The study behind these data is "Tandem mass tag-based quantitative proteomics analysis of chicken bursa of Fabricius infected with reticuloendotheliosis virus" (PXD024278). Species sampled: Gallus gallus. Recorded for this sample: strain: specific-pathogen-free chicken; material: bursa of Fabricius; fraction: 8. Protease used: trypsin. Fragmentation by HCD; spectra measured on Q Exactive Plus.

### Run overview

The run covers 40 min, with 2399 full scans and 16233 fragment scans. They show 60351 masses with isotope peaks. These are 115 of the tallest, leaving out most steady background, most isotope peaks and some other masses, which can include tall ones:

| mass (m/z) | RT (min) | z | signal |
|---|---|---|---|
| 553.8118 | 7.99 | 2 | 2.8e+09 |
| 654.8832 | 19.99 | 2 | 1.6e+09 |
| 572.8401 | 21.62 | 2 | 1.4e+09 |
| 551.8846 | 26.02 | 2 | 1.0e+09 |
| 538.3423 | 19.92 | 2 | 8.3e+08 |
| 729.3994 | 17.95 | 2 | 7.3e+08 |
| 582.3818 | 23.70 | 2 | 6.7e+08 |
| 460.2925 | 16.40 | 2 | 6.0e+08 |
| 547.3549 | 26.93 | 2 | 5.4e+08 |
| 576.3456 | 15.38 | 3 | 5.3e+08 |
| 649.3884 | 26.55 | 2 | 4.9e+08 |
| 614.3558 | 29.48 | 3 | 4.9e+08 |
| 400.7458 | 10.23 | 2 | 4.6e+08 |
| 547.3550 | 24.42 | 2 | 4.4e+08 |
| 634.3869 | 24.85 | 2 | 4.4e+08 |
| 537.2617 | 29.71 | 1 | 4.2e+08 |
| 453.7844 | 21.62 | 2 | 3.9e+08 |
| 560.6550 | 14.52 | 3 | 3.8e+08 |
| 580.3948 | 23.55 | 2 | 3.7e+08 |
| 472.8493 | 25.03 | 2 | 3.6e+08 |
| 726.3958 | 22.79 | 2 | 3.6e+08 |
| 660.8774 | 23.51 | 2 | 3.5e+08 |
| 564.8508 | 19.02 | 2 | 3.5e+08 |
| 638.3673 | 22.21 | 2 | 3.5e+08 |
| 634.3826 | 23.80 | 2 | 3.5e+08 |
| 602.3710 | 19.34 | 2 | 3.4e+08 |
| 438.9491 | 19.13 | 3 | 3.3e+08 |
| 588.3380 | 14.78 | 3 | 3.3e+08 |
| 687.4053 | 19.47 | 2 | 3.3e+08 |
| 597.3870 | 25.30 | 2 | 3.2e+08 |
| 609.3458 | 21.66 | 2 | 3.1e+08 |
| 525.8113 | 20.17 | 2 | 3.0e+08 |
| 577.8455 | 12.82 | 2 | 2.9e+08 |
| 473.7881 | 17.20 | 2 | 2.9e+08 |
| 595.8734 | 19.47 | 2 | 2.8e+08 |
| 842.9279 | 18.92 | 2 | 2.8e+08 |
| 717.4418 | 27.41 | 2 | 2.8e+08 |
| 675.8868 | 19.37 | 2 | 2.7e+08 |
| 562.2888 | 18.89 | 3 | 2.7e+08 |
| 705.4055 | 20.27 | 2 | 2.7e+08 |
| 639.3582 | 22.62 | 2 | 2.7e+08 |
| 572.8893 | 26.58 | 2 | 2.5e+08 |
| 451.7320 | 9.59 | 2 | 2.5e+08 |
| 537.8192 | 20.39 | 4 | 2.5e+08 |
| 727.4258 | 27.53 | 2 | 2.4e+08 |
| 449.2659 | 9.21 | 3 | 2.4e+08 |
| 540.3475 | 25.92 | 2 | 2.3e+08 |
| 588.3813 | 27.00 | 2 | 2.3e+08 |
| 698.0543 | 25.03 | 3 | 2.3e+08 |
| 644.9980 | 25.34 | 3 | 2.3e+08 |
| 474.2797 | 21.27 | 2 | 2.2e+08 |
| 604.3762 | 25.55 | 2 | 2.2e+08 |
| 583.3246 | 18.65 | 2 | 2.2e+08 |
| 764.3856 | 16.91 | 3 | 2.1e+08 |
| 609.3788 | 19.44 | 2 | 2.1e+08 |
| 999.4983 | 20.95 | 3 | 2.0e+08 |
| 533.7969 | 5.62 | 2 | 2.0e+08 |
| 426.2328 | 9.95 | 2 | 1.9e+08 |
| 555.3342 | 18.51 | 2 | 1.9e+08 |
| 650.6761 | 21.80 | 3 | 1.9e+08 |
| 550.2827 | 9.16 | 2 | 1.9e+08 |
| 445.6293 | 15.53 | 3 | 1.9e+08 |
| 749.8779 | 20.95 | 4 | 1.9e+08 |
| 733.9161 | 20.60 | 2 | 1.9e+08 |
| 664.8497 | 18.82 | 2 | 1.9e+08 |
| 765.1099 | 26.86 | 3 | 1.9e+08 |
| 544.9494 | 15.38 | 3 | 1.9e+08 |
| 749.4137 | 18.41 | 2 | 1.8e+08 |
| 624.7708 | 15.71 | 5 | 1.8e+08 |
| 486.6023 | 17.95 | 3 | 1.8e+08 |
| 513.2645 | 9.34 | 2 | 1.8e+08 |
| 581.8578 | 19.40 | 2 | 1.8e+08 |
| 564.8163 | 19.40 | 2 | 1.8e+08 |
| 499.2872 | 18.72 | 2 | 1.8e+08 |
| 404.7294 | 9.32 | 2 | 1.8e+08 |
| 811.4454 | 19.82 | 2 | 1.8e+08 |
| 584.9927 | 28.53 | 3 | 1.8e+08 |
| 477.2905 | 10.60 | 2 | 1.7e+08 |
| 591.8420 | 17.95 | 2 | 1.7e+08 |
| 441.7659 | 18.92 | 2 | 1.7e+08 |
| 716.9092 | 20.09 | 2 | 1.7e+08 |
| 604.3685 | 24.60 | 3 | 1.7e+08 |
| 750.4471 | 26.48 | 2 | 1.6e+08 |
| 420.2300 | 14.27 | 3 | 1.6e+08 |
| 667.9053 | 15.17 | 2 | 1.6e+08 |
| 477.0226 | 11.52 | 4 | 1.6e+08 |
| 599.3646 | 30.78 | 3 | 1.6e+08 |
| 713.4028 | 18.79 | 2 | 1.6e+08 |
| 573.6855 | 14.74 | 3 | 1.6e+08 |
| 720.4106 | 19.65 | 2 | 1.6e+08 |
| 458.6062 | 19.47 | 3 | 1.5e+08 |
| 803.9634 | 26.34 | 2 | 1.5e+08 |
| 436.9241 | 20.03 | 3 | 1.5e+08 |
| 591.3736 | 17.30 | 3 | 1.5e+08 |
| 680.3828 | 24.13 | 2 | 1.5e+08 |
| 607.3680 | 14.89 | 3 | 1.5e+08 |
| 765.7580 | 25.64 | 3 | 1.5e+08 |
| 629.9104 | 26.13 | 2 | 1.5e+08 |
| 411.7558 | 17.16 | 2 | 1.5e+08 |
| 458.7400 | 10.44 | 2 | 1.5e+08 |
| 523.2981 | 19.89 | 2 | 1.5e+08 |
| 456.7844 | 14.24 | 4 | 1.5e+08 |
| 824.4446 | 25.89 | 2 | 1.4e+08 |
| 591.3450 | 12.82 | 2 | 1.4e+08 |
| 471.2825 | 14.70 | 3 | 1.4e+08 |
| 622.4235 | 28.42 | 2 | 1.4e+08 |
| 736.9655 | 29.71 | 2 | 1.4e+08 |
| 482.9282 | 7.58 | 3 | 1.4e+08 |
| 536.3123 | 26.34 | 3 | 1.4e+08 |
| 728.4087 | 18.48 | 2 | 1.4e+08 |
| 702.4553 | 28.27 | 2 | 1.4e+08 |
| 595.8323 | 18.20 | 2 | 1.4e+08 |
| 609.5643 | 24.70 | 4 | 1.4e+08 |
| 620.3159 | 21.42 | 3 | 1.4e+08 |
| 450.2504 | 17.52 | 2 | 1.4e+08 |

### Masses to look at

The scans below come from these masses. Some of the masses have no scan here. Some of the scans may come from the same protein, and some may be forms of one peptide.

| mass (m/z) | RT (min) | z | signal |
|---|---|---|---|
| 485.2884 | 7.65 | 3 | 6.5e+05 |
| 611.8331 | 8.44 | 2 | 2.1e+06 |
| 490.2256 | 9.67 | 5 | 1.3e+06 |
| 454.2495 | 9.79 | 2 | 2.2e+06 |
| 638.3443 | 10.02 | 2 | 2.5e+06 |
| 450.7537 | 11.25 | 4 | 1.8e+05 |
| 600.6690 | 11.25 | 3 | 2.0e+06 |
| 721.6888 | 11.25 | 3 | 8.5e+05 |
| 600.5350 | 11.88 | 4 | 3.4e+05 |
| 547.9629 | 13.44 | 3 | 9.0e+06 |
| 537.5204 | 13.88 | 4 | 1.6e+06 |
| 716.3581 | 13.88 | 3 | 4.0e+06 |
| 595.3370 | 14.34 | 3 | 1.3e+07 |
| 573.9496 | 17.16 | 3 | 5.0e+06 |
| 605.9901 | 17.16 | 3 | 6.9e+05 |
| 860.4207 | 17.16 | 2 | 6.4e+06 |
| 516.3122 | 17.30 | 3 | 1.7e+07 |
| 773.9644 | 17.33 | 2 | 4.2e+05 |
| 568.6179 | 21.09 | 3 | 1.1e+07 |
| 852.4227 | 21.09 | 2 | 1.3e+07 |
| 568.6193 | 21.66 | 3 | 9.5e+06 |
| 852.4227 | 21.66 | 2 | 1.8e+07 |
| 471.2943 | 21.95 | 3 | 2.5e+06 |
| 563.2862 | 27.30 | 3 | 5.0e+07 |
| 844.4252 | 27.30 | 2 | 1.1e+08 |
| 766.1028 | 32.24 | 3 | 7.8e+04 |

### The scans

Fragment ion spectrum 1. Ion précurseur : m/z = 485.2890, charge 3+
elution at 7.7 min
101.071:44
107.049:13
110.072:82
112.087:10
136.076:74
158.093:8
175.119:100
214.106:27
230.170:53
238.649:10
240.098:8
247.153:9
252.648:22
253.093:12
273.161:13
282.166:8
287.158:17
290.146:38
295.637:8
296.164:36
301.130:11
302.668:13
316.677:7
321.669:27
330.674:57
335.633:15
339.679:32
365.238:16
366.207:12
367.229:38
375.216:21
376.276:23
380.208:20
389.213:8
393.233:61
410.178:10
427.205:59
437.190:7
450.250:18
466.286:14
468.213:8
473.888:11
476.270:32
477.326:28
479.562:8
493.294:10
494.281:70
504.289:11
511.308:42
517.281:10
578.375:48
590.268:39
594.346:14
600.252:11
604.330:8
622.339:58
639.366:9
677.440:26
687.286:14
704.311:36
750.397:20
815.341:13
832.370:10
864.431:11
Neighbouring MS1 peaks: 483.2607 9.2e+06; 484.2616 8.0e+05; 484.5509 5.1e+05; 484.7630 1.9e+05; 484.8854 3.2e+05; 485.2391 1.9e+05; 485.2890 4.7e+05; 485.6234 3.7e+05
Proposed peptide: [TMT6plex]-HHSSVVTTK[TMT6plex], probability 0.99
Annotation:
110.07: imm(H)
230.17: intact tag
252.65: b2(2+)
287.16: b3-H2O(2+)
296.16: b3(2+)
330.67: b4-H2O(2+)
339.68: b4(2+)
367.23: b1
376.28: y1
380.21: b5-H2O(2+)
389.21: b5(2+)
477.33: y2
504.29: b2
578.38: y3
677.44: y4
Probably co-isolated: [TMT6plex]-YTQQNYHDR (3+, m/z 485.24): y1 175.12, y2 290.15, y3 427.21, b2 494.28, y4 590.27, b3 622.34, y5 704.31, b4 750.40, y6 832.37

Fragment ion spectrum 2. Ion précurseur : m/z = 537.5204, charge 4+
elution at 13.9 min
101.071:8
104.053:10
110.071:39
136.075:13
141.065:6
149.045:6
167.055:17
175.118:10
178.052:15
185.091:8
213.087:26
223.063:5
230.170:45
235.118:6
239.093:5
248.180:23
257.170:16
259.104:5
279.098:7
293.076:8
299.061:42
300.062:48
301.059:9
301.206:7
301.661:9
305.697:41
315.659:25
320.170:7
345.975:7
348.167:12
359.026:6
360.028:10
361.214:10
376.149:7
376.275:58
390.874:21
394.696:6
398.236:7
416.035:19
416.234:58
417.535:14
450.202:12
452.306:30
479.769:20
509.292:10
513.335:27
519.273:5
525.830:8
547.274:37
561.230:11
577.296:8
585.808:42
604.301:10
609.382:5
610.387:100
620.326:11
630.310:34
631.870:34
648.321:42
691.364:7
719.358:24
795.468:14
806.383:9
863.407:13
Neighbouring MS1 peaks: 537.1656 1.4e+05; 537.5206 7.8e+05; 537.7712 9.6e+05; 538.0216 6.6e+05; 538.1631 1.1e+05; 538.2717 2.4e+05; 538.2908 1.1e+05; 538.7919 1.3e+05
Proposed peptide: [TMT6plex]-ADMTASGNPDYGQPHK[TMT6plex], probability 0.99
Annotation:
101.07: imm(Q)
104.05: imm(M)
110.07: imm(H)
136.08: imm(Y)
185.09: int. PD-CO
213.09: int. PD
230.17: intact tag
235.12: int. PH
257.17: y2(2+)
259.10: int. SGN
279.10: int. DY
301.21: b1
305.70: y3(2+)
361.21: y4-NH3(2+)
376.15: int. PDY
376.28: y1
390.87: y8(3+)
398.24: y5(2+)
416.23: b2
479.77: y6(2+)
513.34: y2
547.27: b3
561.23: int. PDYGQ
577.30: y8-NH3(2+)
585.81: y8(2+)
610.39: y3
620.33: a4
630.31: b4-H2O
648.32: b4
691.36: a5
719.36: b5
795.47: y5
806.38: b6
863.41: b7

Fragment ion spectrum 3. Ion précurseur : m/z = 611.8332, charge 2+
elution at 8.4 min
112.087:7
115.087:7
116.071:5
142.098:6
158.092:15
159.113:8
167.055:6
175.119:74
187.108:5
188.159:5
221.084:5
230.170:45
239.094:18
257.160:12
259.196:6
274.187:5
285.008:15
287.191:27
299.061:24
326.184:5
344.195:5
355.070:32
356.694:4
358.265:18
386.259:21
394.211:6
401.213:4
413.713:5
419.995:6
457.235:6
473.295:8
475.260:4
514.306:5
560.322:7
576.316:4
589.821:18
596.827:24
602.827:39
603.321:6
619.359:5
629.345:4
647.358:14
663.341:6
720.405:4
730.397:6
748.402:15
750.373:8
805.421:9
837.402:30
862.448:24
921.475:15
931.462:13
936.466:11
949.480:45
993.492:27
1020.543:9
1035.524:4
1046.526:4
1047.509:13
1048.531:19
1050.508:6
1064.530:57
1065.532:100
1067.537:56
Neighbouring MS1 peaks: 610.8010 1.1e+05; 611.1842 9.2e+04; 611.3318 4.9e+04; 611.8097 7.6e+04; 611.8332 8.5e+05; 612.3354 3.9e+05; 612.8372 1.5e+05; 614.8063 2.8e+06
Proposed peptide: [TMT6plex]-GVSSSTGGSVR, probability 0.99
Annotation:
112.09: imm(R-NH3)
158.09: y1-NH3
159.11: int. VS-CO
175.12: y1
187.11: int. VS
230.17: intact tag
257.16: y2-NH3
259.20: a1
274.19: y2
287.19: b1
344.20: y3-NH3
358.27: a2
386.26: b2
401.21: y4-NH3
473.30: b3
475.26: y5
560.32: b4
576.32: y6
602.83: parent-H2O(2+)
603.32: parent-NH3(2+)
619.36: a5
629.35: b5-H2O
647.36: b5
663.34: y7
720.41: a6
730.40: b6-H2O
748.40: b6
750.37: y8
805.42: b7
837.40: y9
862.45: b8
931.46: b9-H2O
936.47: y10
949.48: b9
1048.53: b10

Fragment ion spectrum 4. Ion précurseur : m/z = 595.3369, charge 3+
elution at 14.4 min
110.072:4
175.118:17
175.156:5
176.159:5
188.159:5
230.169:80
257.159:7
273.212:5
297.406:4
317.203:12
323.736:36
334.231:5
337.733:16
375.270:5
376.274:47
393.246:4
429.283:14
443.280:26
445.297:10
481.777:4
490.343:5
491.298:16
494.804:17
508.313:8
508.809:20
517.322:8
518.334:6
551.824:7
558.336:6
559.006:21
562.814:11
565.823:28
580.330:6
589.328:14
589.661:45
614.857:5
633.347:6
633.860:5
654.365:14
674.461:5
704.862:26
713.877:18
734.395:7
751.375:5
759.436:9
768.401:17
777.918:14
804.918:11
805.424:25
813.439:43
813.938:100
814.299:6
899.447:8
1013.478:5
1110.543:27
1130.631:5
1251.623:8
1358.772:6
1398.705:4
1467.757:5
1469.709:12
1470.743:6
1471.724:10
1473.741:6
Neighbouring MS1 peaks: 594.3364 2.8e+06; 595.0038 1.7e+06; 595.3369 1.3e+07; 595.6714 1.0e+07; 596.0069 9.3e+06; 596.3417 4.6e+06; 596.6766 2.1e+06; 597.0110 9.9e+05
Proposed peptide: [TMT6plex]-SK[TMT6plex]PNMNYDK[TMT6plex], probability 0.99
Annotation:
230.17: intact tag
317.20: b1
337.73: b2(2+)
376.27: y1
443.28: b4(2+)
491.30: y2
508.81: b5(2+)
565.82: b6(2+)
589.33: parent-H2O(3+)
589.66: parent-NH3(3+)
654.37: y3
674.46: b2
704.86: b8(2+)
734.40: y8(2+)
751.38: y4-NH3
768.40: y4
899.45: y5
1013.48: y6
1110.54: y7
1130.63: b6

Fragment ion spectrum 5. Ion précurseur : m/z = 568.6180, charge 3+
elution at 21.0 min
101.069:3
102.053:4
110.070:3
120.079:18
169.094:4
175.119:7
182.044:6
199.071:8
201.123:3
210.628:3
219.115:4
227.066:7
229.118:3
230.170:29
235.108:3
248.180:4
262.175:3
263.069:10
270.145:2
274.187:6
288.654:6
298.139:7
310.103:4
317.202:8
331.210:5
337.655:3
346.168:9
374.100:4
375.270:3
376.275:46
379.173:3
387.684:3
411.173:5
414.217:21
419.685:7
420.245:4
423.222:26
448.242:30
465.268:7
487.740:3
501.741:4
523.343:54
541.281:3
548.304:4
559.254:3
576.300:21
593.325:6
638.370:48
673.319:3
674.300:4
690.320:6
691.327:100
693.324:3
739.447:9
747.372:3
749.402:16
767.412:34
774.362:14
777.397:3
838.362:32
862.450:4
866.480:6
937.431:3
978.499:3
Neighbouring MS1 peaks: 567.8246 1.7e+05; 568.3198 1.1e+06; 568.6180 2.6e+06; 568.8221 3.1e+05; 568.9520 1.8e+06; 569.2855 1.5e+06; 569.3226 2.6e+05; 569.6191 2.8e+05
Proposed peptide: [TMT6plex]-SMQDM[Oxidation]VEDFK[TMT6plex], probability 0.99
Annotation:
101.07: imm(Q)
102.05: imm(E)
120.08: imm(F)
201.12: int. VE-CO
229.12: int. VE
230.17: intact tag
262.18: y2(2+)
263.07: int. DM[Oxidation]
317.20: b1
376.28: y1
420.25: a2
448.24: b2
523.34: y2
548.30: a3
576.30: b3
638.37: y3
673.32: b4-H2O
674.30: b4-NH3
691.33: b4
749.40: y4-H2O
767.41: y4
774.36: b5-CH4SO
838.36: b5
866.48: y5
937.43: b6

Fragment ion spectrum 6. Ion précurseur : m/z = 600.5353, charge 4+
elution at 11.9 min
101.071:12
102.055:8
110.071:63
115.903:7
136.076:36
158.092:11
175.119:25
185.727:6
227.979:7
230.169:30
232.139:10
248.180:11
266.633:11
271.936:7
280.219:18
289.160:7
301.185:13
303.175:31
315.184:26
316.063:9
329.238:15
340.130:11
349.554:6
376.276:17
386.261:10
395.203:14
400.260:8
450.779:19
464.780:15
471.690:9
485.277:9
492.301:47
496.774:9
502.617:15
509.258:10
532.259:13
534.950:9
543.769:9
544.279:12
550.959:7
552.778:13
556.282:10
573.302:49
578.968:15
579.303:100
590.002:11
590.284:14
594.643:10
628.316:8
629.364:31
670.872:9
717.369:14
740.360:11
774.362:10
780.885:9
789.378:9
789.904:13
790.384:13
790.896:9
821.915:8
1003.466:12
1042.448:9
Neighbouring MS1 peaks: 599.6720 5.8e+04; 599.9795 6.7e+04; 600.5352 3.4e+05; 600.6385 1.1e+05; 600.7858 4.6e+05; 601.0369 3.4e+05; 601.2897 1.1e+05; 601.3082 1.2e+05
Proposed peptide: [TMT6plex]-VYHVSSDSYETQNQHYGR, probability 0.99
Annotation:
101.07: imm(Q)
102.06: imm(E)
110.07: imm(H)
136.08: imm(Y)
158.09: y1-NH3
175.12: y1
230.17: intact tag
232.14: y2
266.63: y4(2+)
315.18: b3(2+)
329.24: b1
395.20: y3
492.30: b2
509.26: b7(2+)
532.26: y4
543.77: b8-H2O(2+)
552.78: b8(2+)
629.36: b3
774.36: y6
1003.47: y8

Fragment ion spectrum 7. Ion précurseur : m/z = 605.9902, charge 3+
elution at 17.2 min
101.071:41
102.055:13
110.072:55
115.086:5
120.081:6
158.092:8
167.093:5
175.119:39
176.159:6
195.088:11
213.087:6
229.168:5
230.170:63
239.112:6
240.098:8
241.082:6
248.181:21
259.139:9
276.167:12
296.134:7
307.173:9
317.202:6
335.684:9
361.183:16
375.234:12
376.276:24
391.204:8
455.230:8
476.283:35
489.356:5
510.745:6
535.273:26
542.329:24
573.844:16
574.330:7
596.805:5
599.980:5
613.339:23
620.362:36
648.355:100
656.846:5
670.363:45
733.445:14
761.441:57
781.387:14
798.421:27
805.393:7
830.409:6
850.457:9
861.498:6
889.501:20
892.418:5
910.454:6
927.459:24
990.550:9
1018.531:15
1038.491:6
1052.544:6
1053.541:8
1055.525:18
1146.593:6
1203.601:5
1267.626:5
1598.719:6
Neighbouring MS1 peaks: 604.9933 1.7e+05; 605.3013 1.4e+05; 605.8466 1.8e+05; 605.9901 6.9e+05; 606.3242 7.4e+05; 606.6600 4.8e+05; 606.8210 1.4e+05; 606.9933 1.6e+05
Proposed peptide: [TMT6plex]-W[Dioxidation]SLLQEQGHTVTR, probability 0.85
Annotation:
101.07: imm(Q)
102.06: imm(E)
110.07: imm(H)
158.09: y1-NH3
167.09: int. GH-CO
175.12: y1
195.09: int. GH
230.17: intact tag
239.11: int. HT
259.14: y2-NH3
276.17: y2
296.13: int. GHT
307.17: y5(2+)
335.68: y6(2+)
375.23: y3
391.20: y7-NH3(2+)
455.23: y8-H2O(2+)
476.28: y4
535.27: b2
599.98: parent-H2O(3+)
613.34: y5
620.36: a3
648.36: b3
670.36: y6
733.45: a4
761.44: b4
781.39: y7-NH3
798.42: y7
861.50: a5
889.50: b5
927.46: y8
990.55: a6
1018.53: b6
1038.49: y9-NH3
1055.53: y9
1146.59: b7
1203.60: b8

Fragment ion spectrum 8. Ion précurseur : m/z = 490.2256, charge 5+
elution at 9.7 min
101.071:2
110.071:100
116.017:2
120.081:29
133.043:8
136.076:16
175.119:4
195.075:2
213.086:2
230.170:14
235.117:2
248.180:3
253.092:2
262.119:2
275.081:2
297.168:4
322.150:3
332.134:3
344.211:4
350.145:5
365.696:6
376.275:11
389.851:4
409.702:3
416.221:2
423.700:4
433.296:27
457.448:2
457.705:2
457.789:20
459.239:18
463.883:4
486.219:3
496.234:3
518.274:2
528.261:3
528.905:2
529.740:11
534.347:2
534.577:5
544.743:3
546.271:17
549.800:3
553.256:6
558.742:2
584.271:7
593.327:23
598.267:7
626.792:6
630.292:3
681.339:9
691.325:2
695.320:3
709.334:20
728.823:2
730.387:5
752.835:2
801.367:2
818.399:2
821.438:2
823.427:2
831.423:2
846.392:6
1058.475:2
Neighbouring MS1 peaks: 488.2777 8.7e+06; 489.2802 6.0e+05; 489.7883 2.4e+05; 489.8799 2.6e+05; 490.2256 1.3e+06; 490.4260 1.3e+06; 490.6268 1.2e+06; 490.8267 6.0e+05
Proposed peptide: [TMT6plex]-NDSYHPDHFNC[Carbamidomethyl]THC[Carbamidomethyl]GK[TMT6plex], probability 0.99
Annotation:
110.07: imm(H)
120.08: imm(F)
133.04: imm(C(cam))
136.08: imm(Y)
213.09: int. PD
230.17: intact tag
235.12: int. HP
253.09: int. DH
262.12: int. FN
275.08: int. NC[Carbamidomethyl]
297.17: y3(2+)
344.21: b1
350.15: int. HPD
365.70: y4(2+)
376.28: y1
416.22: y5(2+)
423.70: b5(2+)
433.30: y2
459.24: b2
463.88: y9(3+)
486.22: b10(3+)
496.23: y6(2+)
518.27: a3
528.26: b3-H2O
529.74: b7(2+)
534.58: y11(3+)
544.74: y7-NH3(2+)
546.27: b3
553.26: y7(2+)
593.33: y3
598.27: b8(2+)
626.79: y8(2+)
681.34: a4
691.33: b4-H2O
695.32: y9(2+)
709.33: b4
728.82: b10(2+)
730.39: y4
752.84: y10(2+)
801.37: y11(2+)
818.40: a5
846.39: b5
1058.48: b7

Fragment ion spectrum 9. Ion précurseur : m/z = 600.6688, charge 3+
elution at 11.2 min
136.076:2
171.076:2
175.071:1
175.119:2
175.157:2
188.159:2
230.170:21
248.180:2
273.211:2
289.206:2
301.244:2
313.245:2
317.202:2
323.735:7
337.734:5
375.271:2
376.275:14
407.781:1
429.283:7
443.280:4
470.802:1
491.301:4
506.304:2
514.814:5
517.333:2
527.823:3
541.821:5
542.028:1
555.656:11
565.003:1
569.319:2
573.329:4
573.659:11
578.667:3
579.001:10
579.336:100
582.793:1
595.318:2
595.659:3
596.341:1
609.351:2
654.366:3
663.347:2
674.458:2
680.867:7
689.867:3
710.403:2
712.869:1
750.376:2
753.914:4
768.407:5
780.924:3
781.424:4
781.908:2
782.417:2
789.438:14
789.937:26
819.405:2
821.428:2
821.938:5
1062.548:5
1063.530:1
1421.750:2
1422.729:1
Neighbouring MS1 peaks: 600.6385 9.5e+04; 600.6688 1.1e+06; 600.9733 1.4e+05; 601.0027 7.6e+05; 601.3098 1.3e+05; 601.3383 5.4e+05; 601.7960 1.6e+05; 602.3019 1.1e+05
Relative to scan 4, the neutral mass is about 16.00 Da heavier. Recurring here: scan 4's b1, b2, b2(2+), b4(2+), y1, y2, y3 and y4. Shifted by that mass, divided by the ion's charge: that scan's b8(2+) to 712.87.
Proposed peptide: [TMT6plex]-SK[TMT6plex]PNM[Oxidation]NYDK[TMT6plex], probability 0.90
Annotation:
136.08: imm(Y)
230.17: intact tag
289.21: a1
317.20: b1
337.73: b2(2+)
376.28: y1
443.28: b4(2+)
491.30: y2
579.34: parent-CH4SO(3+)
654.37: y3
674.46: b2
712.87: b8(2+)
768.41: y4

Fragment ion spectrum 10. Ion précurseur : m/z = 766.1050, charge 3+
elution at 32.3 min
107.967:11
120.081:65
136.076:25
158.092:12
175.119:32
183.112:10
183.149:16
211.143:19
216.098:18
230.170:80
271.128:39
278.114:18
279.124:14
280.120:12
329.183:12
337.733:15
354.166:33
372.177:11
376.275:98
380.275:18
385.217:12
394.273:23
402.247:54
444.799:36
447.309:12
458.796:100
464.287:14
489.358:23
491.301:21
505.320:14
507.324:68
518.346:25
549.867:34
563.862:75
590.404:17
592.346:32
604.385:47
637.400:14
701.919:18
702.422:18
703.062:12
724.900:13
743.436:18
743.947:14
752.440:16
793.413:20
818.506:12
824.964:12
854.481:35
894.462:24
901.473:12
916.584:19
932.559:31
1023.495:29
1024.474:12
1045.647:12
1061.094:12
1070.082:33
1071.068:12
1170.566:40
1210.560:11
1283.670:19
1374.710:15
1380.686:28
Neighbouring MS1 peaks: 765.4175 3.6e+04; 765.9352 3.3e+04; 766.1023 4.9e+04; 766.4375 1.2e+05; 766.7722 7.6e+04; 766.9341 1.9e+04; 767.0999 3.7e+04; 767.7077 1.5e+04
Proposed peptide: [TMT6plex]-K[TMT6plex]SLEPLFETYIN[Deamidated]NLR, probability 0.98
Annotation:
120.08: imm(F)
136.08: imm(Y)
158.09: y1-NH3
175.12: y1
183.15: int. PL-CO
211.14: int. PL
230.17: intact tag
337.73: b2(2+)
385.22: y3-NH3
394.27: b3(2+)
402.25: y3
458.80: b4(2+)
507.32: b5(2+)
563.86: b6(2+)
637.40: b7(2+)
701.92: b8(2+)
702.42: b8(2+) M+1
743.44: b9-H2O(2+)
752.44: b9(2+)
793.41: y6
824.96: b10-H2O(2+)
894.46: y7
916.58: b4
1023.50: y8
1170.57: y9
1283.67: y10

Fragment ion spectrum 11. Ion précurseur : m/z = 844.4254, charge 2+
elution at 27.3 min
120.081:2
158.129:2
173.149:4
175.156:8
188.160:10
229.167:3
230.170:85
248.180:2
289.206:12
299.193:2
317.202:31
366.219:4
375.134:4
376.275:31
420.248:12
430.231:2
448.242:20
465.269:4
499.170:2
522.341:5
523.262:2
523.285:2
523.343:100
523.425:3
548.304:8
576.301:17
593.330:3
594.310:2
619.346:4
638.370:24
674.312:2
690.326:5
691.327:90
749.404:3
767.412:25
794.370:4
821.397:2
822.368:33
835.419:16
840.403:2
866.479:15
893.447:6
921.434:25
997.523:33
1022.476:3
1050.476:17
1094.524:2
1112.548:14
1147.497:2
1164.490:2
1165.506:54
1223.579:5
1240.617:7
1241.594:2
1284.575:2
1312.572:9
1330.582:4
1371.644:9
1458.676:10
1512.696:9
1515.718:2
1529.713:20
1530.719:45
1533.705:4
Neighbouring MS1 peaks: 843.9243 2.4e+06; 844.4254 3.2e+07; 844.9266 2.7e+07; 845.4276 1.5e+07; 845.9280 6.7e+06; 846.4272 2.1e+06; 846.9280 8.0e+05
Compared with scan 5, the neutral mass is about 16.00 Da lighter. The peaks in common include that scan's b2, b3, b4, y1, y2, y3, y4 and y5. Moved by the same mass: scan 5's b5 to 822.37, b6 to 921.43.
Proposed peptide: [TMT6plex]-SMQDMVEDFK[TMT6plex], probability 0.99
Annotation:
120.08: imm(F)
230.17: intact tag
289.21: a1
317.20: b1
375.13: int. MQD
376.28: y1
420.25: a2
430.23: b2-H2O
448.24: b2
523.34: y2
548.30: a3
576.30: b3
638.37: y3
691.33: b4
749.40: y4-H2O
767.41: y4
794.37: a5
822.37: b5
835.42: parent-H2O(2+)
866.48: y5
893.45: a6
921.43: b6
997.52: y6
1022.48: a7
1050.48: b7
1112.55: y7
1147.50: b8-H2O
1165.51: b8
1223.58: y8-NH3
1240.62: y8
1284.58: a9
1312.57: b9
1371.64: y9

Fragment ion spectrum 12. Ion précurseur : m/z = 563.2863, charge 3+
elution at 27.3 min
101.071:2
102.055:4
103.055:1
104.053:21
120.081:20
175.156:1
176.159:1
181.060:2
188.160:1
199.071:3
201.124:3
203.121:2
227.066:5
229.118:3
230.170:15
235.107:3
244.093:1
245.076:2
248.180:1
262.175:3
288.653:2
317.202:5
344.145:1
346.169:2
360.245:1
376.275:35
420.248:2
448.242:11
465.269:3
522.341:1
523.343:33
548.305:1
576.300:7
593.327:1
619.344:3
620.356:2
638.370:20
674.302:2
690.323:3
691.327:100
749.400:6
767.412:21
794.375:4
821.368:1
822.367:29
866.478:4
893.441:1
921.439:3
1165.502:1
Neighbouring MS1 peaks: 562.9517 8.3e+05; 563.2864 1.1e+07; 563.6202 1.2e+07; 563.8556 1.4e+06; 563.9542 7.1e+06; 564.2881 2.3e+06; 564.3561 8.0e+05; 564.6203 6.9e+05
Same neutral mass as scan 11, in a different charge state and at about the same time. Shared peaks include that scan's b5, b6, b8, y1, y2, y3, y4 and y5.
Proposed peptide: [TMT6plex]-SMQDMVEDFK[TMT6plex], probability 0.99
Annotation:
101.07: imm(Q)
102.06: imm(E)
104.05: imm(M)
120.08: imm(F)
201.12: int. VE-CO
227.07: int. ED-H2O
229.12: int. VE
230.17: intact tag
244.09: int. QD
245.08: int. ED
262.18: y2(2+)
317.20: b1
344.15: int. VED
376.28: y1
420.25: a2
448.24: b2
523.34: y2
548.31: a3
576.30: b3
620.36: y3-H2O
638.37: y3
674.30: b4-NH3
691.33: b4
749.40: y4-H2O
767.41: y4
794.38: a5
822.37: b5
866.48: y5
893.44: a6
921.44: b6
1165.50: b8

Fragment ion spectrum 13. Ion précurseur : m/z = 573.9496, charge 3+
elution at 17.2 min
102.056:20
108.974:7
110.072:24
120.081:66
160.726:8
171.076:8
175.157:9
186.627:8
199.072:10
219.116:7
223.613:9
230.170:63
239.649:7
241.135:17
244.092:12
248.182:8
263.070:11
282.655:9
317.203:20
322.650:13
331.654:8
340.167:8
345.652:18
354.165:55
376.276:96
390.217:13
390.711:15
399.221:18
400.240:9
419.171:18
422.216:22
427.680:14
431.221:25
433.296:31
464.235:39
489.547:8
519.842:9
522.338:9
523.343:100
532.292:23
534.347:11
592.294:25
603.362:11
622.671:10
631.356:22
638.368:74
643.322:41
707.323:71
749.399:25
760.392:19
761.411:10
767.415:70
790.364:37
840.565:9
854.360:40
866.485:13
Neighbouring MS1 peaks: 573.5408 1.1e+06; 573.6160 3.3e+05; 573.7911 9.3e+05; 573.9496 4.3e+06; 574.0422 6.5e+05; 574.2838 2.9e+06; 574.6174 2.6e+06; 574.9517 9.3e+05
Relative to scan 5, this peptide measures about 15.99 Da heavier. Shared peaks include scan 5's b1, y1, y2, y3, y4 and y5. Shifted by that mass: that scan's b2 to 464.24, b3 to 592.29, b4 to 707.32, b5 to 854.36.
Proposed peptide: [TMT6plex]-SM[Oxidation]QDM[Oxidation]VEDFK[TMT6plex], probability 0.99
Annotation:
102.06: imm(E)
120.08: imm(F)
230.17: intact tag
244.09: int. QD
263.07: int. DM[Oxidation]
317.20: b1
376.28: y1
400.24: b2-CH4SO
464.24: b2
523.34: y2
592.29: b3
638.37: y3
643.32: b4-CH4SO
707.32: b4
749.40: y4-H2O
767.42: y4
790.36: b5-CH4SO
854.36: b5
866.49: y5

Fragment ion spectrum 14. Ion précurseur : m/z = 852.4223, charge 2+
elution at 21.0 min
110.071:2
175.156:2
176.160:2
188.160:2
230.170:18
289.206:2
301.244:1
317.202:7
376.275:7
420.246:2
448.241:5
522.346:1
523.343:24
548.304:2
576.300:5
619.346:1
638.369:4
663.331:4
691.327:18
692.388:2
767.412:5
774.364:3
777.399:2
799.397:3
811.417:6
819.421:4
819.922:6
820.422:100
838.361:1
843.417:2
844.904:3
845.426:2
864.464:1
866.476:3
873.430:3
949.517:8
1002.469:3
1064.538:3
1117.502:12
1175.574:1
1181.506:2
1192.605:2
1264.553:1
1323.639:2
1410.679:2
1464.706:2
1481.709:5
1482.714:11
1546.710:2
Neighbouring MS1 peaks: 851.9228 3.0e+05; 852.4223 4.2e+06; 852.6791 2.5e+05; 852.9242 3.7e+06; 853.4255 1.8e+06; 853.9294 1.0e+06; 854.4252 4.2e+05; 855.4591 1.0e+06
Same neutral mass as scan 5, in a different charge state and at about the same time. The peaks in common include that scan's b3, b4, b5, y1, y2, y3, y4 and y5.
Proposed peptide: [TMT6plex]-SMQDM[Oxidation]VEDFK[TMT6plex], probability 0.99
Annotation:
230.17: intact tag
289.21: a1
317.20: b1
376.28: y1
420.25: a2
448.24: b2
523.34: y2
548.30: a3
576.30: b3
638.37: y3
663.33: a4
691.33: b4
767.41: y4
774.36: b5-CH4SO
820.42: parent-CH4SO(2+)
838.36: b5
843.42: parent-H2O(2+)
866.48: y5
873.43: b6-CH4SO
949.52: y6-CH4SO
1002.47: b7-CH4SO
1064.54: y7-CH4SO
1117.50: b8-CH4SO
1181.51: b8
1192.61: y8-CH4SO
1323.64: y9-CH4SO

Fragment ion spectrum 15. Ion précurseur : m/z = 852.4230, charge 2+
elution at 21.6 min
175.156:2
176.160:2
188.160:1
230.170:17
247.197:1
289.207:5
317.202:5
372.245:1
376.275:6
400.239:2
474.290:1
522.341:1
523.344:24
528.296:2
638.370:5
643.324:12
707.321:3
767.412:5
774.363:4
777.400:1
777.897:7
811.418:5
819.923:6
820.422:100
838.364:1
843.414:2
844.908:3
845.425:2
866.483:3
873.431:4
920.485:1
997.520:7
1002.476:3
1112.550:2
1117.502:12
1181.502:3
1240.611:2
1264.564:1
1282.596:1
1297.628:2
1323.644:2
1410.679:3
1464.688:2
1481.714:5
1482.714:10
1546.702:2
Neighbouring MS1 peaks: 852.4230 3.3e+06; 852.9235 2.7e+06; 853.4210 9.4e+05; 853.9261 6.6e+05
The same neutral mass as scan 5, in a different charge state. A modification may sit on another residue here, which would move the fragments between the two sites. Recurring here: that scan's b1, b5, y1, y2, y3, y4 and y5.
Proposed peptide: [TMT6plex]-SM[Oxidation]QDMVEDFK[TMT6plex], probability 0.99
Annotation:
230.17: intact tag
289.21: a1
317.20: b1
376.28: y1
400.24: b2-CH4SO
523.34: y2
528.30: b3-CH4SO
638.37: y3
643.32: b4-CH4SO
707.32: b4
767.41: y4
774.36: b5-CH4SO
820.42: parent-CH4SO(2+)
838.36: b5
843.41: parent-H2O(2+)
866.48: y5
873.43: b6-CH4SO
997.52: y6
1002.48: b7-CH4SO
1112.55: y7
1117.50: b8-CH4SO
1181.50: b8
1240.61: y8
1264.56: b9-CH4SO
1323.64: y9-CH4SO

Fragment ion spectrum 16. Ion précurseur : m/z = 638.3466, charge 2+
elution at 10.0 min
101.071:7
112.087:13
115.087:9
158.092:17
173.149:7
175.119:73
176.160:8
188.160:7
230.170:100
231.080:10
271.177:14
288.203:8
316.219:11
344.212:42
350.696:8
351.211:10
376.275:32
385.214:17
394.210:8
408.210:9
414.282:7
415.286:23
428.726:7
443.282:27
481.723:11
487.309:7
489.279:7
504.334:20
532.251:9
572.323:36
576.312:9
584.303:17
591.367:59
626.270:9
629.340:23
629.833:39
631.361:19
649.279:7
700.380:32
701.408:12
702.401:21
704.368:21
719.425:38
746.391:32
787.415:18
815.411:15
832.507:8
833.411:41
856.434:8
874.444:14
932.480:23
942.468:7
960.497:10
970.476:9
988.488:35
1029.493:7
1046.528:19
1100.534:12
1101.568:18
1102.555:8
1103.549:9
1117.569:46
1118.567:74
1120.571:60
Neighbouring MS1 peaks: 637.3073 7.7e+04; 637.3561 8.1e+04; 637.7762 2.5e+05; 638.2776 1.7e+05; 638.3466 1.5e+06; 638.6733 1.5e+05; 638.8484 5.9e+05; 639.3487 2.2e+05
Proposed peptide: [TMT6plex]-NVEQSSNLR, probability 0.99
Annotation:
101.07: imm(Q)
112.09: imm(R-NH3)
158.09: y1-NH3
175.12: y1
230.17: intact tag
271.18: y2-NH3
288.20: y2
316.22: a1
344.21: b1
415.29: a2
443.28: b2
489.28: y4
572.32: b3
576.31: y5
629.34: parent-H2O(2+)
629.83: parent-NH3(2+)
700.38: b4
704.37: y6
787.42: b5
833.41: y7
856.43: b6-H2O
874.44: b6
932.48: y8
960.50: a7
970.48: b7-H2O
988.49: b7
1101.57: b8

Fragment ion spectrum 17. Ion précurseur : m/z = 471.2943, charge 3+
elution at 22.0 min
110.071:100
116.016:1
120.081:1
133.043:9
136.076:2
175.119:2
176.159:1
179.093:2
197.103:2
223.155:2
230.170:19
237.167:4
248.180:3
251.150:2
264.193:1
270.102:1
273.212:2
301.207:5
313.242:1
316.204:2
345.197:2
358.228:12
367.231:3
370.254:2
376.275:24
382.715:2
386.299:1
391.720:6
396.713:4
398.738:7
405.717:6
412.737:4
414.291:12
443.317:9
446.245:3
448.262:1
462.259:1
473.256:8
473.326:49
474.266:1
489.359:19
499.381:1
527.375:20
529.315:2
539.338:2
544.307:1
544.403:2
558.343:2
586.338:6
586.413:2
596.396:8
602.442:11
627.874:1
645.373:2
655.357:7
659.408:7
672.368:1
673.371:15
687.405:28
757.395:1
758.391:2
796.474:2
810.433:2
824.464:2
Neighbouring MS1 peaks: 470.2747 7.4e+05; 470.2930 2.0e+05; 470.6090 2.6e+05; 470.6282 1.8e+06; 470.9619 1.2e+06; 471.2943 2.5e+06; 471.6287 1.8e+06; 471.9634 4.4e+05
Proposed peptide: [TMT6plex]-DQLSHLLK[TMT6plex], probability 0.99
Annotation:
110.07: imm(H)
223.16: int. HL-CO
230.17: intact tag
251.15: int. HL
345.20: b1
370.25: y4(2+)
376.28: y1
396.71: b5-H2O(2+)
405.72: b5(2+)
462.26: b6(2+)
473.26: b2
489.36: y2
558.34: a3
586.34: b3
602.44: y3
645.37: a4
655.36: b4-H2O
673.37: b4
810.43: b5

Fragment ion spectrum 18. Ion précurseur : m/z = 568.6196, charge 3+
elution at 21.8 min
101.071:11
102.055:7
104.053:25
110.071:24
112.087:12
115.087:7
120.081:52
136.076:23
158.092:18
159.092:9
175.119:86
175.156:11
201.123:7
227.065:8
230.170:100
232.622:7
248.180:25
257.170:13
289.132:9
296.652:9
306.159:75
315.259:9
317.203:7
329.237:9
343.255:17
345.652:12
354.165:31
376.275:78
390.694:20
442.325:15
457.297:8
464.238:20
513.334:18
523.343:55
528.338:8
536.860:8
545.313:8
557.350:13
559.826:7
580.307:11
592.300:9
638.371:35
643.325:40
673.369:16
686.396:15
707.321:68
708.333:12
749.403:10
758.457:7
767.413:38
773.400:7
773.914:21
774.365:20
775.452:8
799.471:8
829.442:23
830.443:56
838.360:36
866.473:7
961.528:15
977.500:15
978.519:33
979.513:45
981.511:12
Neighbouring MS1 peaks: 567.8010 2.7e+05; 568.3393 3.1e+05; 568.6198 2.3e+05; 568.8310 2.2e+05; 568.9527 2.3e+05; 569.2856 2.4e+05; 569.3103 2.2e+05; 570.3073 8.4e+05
Same precursor as scan 5. A modification may sit on another residue here, which would move the fragments between the two sites. The peaks in common include scan 5's b1, b5, y1, y2, y3, y4 and y5.
Proposed peptide: [TMT6plex]-SM[Oxidation]QDMVEDFK[TMT6plex], probability 0.99
Annotation:
101.07: imm(Q)
102.06: imm(E)
104.05: imm(M)
120.08: imm(F)
230.17: intact tag
317.20: b1
376.28: y1
464.24: b2
523.34: y2
592.30: b3
638.37: y3
643.33: b4-CH4SO
707.32: b4
749.40: y4-H2O
767.41: y4
774.37: b5-CH4SO
838.36: b5
866.47: y5
979.51: y6-H2O

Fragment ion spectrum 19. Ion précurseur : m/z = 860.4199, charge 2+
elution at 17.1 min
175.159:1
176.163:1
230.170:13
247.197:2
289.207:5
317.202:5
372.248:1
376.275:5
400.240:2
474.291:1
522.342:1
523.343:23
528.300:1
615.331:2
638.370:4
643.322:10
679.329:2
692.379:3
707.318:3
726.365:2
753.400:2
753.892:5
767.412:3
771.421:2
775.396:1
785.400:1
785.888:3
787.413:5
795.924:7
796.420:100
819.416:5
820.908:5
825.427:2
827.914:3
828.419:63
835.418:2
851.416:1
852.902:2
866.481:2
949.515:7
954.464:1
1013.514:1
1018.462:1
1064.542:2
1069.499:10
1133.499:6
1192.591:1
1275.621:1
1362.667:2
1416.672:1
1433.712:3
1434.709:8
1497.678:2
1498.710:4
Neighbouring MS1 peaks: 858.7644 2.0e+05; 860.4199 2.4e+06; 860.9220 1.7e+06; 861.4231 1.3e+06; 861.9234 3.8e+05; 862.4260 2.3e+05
The same neutral mass as scan 13, in a different charge state and at about the same time. Shared peaks include that scan's b1, b4, y1, y2, y3, y4 and y5.
Proposed peptide: [TMT6plex]-SM[Oxidation]QDM[Oxidation]VEDFK[TMT6plex], probability 0.90
Annotation:
230.17: intact tag
289.21: a1
317.20: b1
376.28: y1
400.24: b2-CH4SO
523.34: y2
528.30: b3-CH4SO
638.37: y3
643.32: b4-CH4SO
679.33: a4
707.32: b4
767.41: y4
828.42: parent-CH4SO(2+)
851.42: parent-H2O(2+)
866.48: y5
949.52: y6-CH4SO
1013.51: y6
1064.54: y7-CH4SO
1133.50: b8-CH4SO

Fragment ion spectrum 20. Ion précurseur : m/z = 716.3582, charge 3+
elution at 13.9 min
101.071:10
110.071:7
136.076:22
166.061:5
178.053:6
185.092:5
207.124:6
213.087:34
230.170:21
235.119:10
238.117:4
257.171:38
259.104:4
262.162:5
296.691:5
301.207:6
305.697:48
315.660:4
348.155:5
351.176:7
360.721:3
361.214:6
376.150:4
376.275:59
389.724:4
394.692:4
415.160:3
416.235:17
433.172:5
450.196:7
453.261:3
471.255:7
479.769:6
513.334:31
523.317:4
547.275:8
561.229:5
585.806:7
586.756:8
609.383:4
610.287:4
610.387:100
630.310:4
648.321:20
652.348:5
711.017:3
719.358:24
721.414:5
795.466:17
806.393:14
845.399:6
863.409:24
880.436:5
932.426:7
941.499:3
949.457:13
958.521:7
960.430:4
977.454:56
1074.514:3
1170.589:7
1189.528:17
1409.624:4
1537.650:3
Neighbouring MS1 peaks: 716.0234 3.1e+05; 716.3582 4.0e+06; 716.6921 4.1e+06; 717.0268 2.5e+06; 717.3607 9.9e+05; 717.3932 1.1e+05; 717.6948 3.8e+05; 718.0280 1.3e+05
Same neutral mass as scan 2, at another charge and at about the same time. Recurring here: scan 2's y1, y2, y2(2+), y3, y3(2+), y5, y6(2+) and y8(2+).
Proposed peptide: [TMT6plex]-ADMTASGNPDYGQPHK[TMT6plex], probability 0.99
Annotation:
101.07: imm(Q)
110.07: imm(H)
136.08: imm(Y)
185.09: int. PD-CO
207.12: int. PH-CO
213.09: int. PD
230.17: intact tag
235.12: int. PH
257.17: y2(2+)
259.10: int. SGN
301.21: b1
305.70: y3(2+)
361.21: y4-NH3(2+)
376.15: int. PDY
376.28: y1
389.72: y5-NH3(2+)
416.24: b2
433.17: int. PDYG
471.26: y6-NH3(2+)
479.77: y6(2+)
513.33: y2
547.28: b3
561.23: int. PDYGQ
585.81: y8(2+)
610.39: y3
630.31: b4-H2O
648.32: b4
719.36: b5
721.41: y4-NH3
795.47: y5
806.39: b6
845.40: b7-H2O
863.41: b7
941.50: y6-NH3
949.46: a8
958.52: y6
960.43: b8-NH3
977.45: b8
1074.51: b9
1189.53: b10
1409.62: b12

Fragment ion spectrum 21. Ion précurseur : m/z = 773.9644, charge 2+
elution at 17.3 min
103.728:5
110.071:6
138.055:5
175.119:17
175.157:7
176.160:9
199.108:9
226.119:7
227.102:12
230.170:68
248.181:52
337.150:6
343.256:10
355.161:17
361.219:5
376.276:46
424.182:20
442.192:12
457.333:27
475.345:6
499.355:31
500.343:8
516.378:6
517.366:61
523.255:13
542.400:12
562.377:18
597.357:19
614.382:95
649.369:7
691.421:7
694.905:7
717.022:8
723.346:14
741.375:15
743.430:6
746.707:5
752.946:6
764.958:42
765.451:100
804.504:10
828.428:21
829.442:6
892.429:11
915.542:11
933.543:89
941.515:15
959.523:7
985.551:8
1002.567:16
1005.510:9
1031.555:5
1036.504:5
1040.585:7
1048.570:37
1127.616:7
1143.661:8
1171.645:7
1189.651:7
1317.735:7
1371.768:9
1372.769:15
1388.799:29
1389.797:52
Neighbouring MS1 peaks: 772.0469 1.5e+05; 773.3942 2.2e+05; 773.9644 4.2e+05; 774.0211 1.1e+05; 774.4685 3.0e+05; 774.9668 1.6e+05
Proposed peptide: [TMT6plex]-LRN[Deamidated]EIESVK[TMT6plex], probability 0.99
Annotation:
230.17: intact tag
343.26: b1
376.28: y1
457.33: y2-H2O
475.35: y2
499.36: b2
562.38: y3
597.36: b3-NH3
614.38: b3
691.42: y4
743.43: b4
764.96: parent-H2O(2+)
765.45: parent-NH3(2+)
804.50: y5
915.54: y6-H2O
933.54: y6
985.55: b6
1031.56: y7-NH3
1048.57: y7
1143.66: a8
1171.65: b8

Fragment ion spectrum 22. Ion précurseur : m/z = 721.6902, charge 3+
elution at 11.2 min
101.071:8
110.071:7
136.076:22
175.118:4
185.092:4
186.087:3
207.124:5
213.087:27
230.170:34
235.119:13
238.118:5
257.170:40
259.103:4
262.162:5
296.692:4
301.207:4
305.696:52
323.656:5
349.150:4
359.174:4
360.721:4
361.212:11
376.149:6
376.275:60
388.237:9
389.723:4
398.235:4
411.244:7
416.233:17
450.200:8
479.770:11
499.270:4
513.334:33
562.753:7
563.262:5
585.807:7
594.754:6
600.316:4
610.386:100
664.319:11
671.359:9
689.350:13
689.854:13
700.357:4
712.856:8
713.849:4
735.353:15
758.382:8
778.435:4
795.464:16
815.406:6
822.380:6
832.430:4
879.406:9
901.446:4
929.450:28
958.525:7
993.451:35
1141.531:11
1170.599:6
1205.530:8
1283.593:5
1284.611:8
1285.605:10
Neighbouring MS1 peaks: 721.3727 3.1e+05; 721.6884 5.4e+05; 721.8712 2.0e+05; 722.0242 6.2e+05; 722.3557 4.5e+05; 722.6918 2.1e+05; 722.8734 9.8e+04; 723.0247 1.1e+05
Relative to scan 20, the neutral mass is about 16.00 Da heavier. Shared peaks include that scan's y2, y2(2+), y3, y3(2+), y5, y6, y6(2+) and y8(2+). Shifted by that mass: scan 20's b3 to 563.26, b4 to 664.32, b5 to 735.35, b6 to 822.38, b7 to 879.41.
Proposed peptide: [TMT6plex]-ADM[Oxidation]TASGNPDYGQPHK[TMT6plex], probability 0.99
Annotation:
101.07: imm(Q)
110.07: imm(H)
136.08: imm(Y)
185.09: int. PD-CO
186.09: int. GQ
207.12: int. PH-CO
213.09: int. PD
230.17: intact tag
235.12: int. PH
257.17: y2(2+)
259.10: int. SGN
301.21: b1
305.70: y3(2+)
349.15: int. YGQ
361.21: y4-NH3(2+)
376.15: int. PDY
376.28: y1
388.24: a2
389.72: y5-NH3(2+)
398.24: y5(2+)
416.23: b2
479.77: y6(2+)
499.27: b3-CH4SO
513.33: y2
563.26: b3
585.81: y8(2+)
600.32: b4-CH4SO
610.39: y3
664.32: b4
671.36: b5-CH4SO
700.36: parent-CH4SO(3+)
735.35: b5
758.38: b6-CH4SO
778.44: y5-NH3
795.46: y5
815.41: b7-CH4SO
822.38: b6
879.41: b7
929.45: b8-CH4SO
958.53: y6
993.45: b8
1141.53: b10-CH4SO
1170.60: y8
1205.53: b10

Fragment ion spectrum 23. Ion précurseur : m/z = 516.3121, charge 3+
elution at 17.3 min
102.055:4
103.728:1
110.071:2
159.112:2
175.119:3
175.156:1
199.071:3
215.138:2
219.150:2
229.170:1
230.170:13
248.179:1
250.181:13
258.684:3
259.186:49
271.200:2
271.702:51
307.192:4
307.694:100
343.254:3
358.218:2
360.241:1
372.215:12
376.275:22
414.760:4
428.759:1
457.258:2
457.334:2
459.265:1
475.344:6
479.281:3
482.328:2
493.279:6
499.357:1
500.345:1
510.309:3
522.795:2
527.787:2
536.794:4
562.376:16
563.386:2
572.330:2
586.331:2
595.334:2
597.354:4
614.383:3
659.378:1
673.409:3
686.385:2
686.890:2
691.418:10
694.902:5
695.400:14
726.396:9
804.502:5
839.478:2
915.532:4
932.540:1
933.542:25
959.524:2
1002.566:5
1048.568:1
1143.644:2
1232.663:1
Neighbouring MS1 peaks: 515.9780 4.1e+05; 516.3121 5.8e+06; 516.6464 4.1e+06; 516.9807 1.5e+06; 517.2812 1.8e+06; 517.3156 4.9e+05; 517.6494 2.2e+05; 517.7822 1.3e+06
Same neutral mass as scan 21, in a different charge state and at about the same time. Shared peaks include that scan's b3, y1, y2, y3, y4, y5, y6 and y7.
Proposed peptide: [TMT6plex]-LRN[Deamidated]EIESVK[TMT6plex], probability 0.99
Annotation:
102.06: imm(E)
230.17: intact tag
250.18: b2(2+)
307.69: b3(2+)
343.25: b1
372.22: b4(2+)
376.28: y1
428.76: b5(2+)
457.33: y2-H2O
475.34: y2
482.33: b2-NH3
493.28: b6(2+)
499.36: b2
510.31: parent-H2O(3+)
527.79: b7-H2O(2+)
536.79: b7(2+)
562.38: y3
586.33: b8(2+)
597.35: b3-NH3
614.38: b3
673.41: y4-H2O
691.42: y4
726.40: b4-NH3
804.50: y5
839.48: b5-NH3
915.53: y6-H2O
933.54: y6
1048.57: y7

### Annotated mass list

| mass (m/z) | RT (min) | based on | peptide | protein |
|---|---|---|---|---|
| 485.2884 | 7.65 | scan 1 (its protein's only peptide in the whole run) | [TMT6plex]-HHSSVVTTK[TMT6plex] | ZWILCH (rests on one peptide) |
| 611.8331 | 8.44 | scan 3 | [TMT6plex]-GVSSSTGGSVR | KRT5 |
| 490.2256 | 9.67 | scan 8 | [TMT6plex]-NDSYHPDHFNC[Carbamidomethyl]THC[Carbamidomethyl]GK[TMT6plex] | LIMS2 |
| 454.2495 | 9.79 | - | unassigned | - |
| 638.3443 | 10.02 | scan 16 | [TMT6plex]-NVEQSSNLR | BORCS7 |
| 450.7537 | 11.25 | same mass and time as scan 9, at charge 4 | [TMT6plex]-SK[TMT6plex]PNM[Oxidation]NYDK[TMT6plex] | FLI1 |
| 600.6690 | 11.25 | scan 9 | [TMT6plex]-SK[TMT6plex]PNM[Oxidation]NYDK[TMT6plex] | FLI1 |
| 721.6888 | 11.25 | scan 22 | [TMT6plex]-ADM[Oxidation]TASGNPDYGQPHK[TMT6plex] | FLI1 |
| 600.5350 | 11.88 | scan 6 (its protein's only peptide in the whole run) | [TMT6plex]-VYHVSSDSYETQNQHYGR | Kinase (A0A8V0Y8Z7) (rests on one peptide) |
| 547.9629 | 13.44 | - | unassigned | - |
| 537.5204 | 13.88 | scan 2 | [TMT6plex]-ADMTASGNPDYGQPHK[TMT6plex] | FLI1 |
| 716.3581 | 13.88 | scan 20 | [TMT6plex]-ADMTASGNPDYGQPHK[TMT6plex] | FLI1 |
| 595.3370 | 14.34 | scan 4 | [TMT6plex]-SK[TMT6plex]PNMNYDK[TMT6plex] | FLI1 |
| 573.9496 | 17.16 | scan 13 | [TMT6plex]-SM[Oxidation]QDM[Oxidation]VEDFK[TMT6plex] | KRT5 |
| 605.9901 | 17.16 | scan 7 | [TMT6plex]-W[Dioxidation]SLLQEQGHTVTR | KRT5 |
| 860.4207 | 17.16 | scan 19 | [TMT6plex]-SM[Oxidation]QDM[Oxidation]VEDFK[TMT6plex] | KRT5 |
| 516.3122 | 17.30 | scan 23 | [TMT6plex]-LRN[Deamidated]EIESVK[TMT6plex] | KRT5 |
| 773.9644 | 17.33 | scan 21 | [TMT6plex]-LRN[Deamidated]EIESVK[TMT6plex] | KRT5 |
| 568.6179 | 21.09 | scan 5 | [TMT6plex]-SMQDM[Oxidation]VEDFK[TMT6plex] | KRT5 |
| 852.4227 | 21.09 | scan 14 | [TMT6plex]-SMQDM[Oxidation]VEDFK[TMT6plex] | KRT5 |
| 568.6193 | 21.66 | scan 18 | [TMT6plex]-SM[Oxidation]QDMVEDFK[TMT6plex] | KRT5 |
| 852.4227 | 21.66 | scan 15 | [TMT6plex]-SM[Oxidation]QDMVEDFK[TMT6plex] | KRT5 |
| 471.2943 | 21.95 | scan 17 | [TMT6plex]-DQLSHLLK[TMT6plex] | BORCS7 |
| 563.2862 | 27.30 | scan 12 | [TMT6plex]-SMQDMVEDFK[TMT6plex] | KRT5 |
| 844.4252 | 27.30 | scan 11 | [TMT6plex]-SMQDMVEDFK[TMT6plex] | KRT5 |
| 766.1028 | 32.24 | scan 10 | [TMT6plex]-K[TMT6plex]SLEPLFETYIN[Deamidated]NLR | KRT5 |

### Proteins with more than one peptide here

- Scans 2, 4, 9, 20 and 22: 2 peptides of Fli-1 proto-oncogene, ETS transcription factor (FLI1, A0A8V0ZMI8). These scans cover residues 43-58 and 317-325 of its 443 residues.
- Scans 3, 5, 7, 10, 11, 12, 13, 14, 15, 18, 19, 21 and 23: 5 peptides of Type II alpha-keratin IIA (KRT5, Q6PVZ5). These scans cover residues 206-233, 252-261, 402-410 and 576-586 of its 599 residues.
- Scans 16 and 17: 2 peptides of BLOC-1-related complex subunit 7 (BORCS7, A0A1L1RK18). These scans cover residues 119-135 of its 135 residues.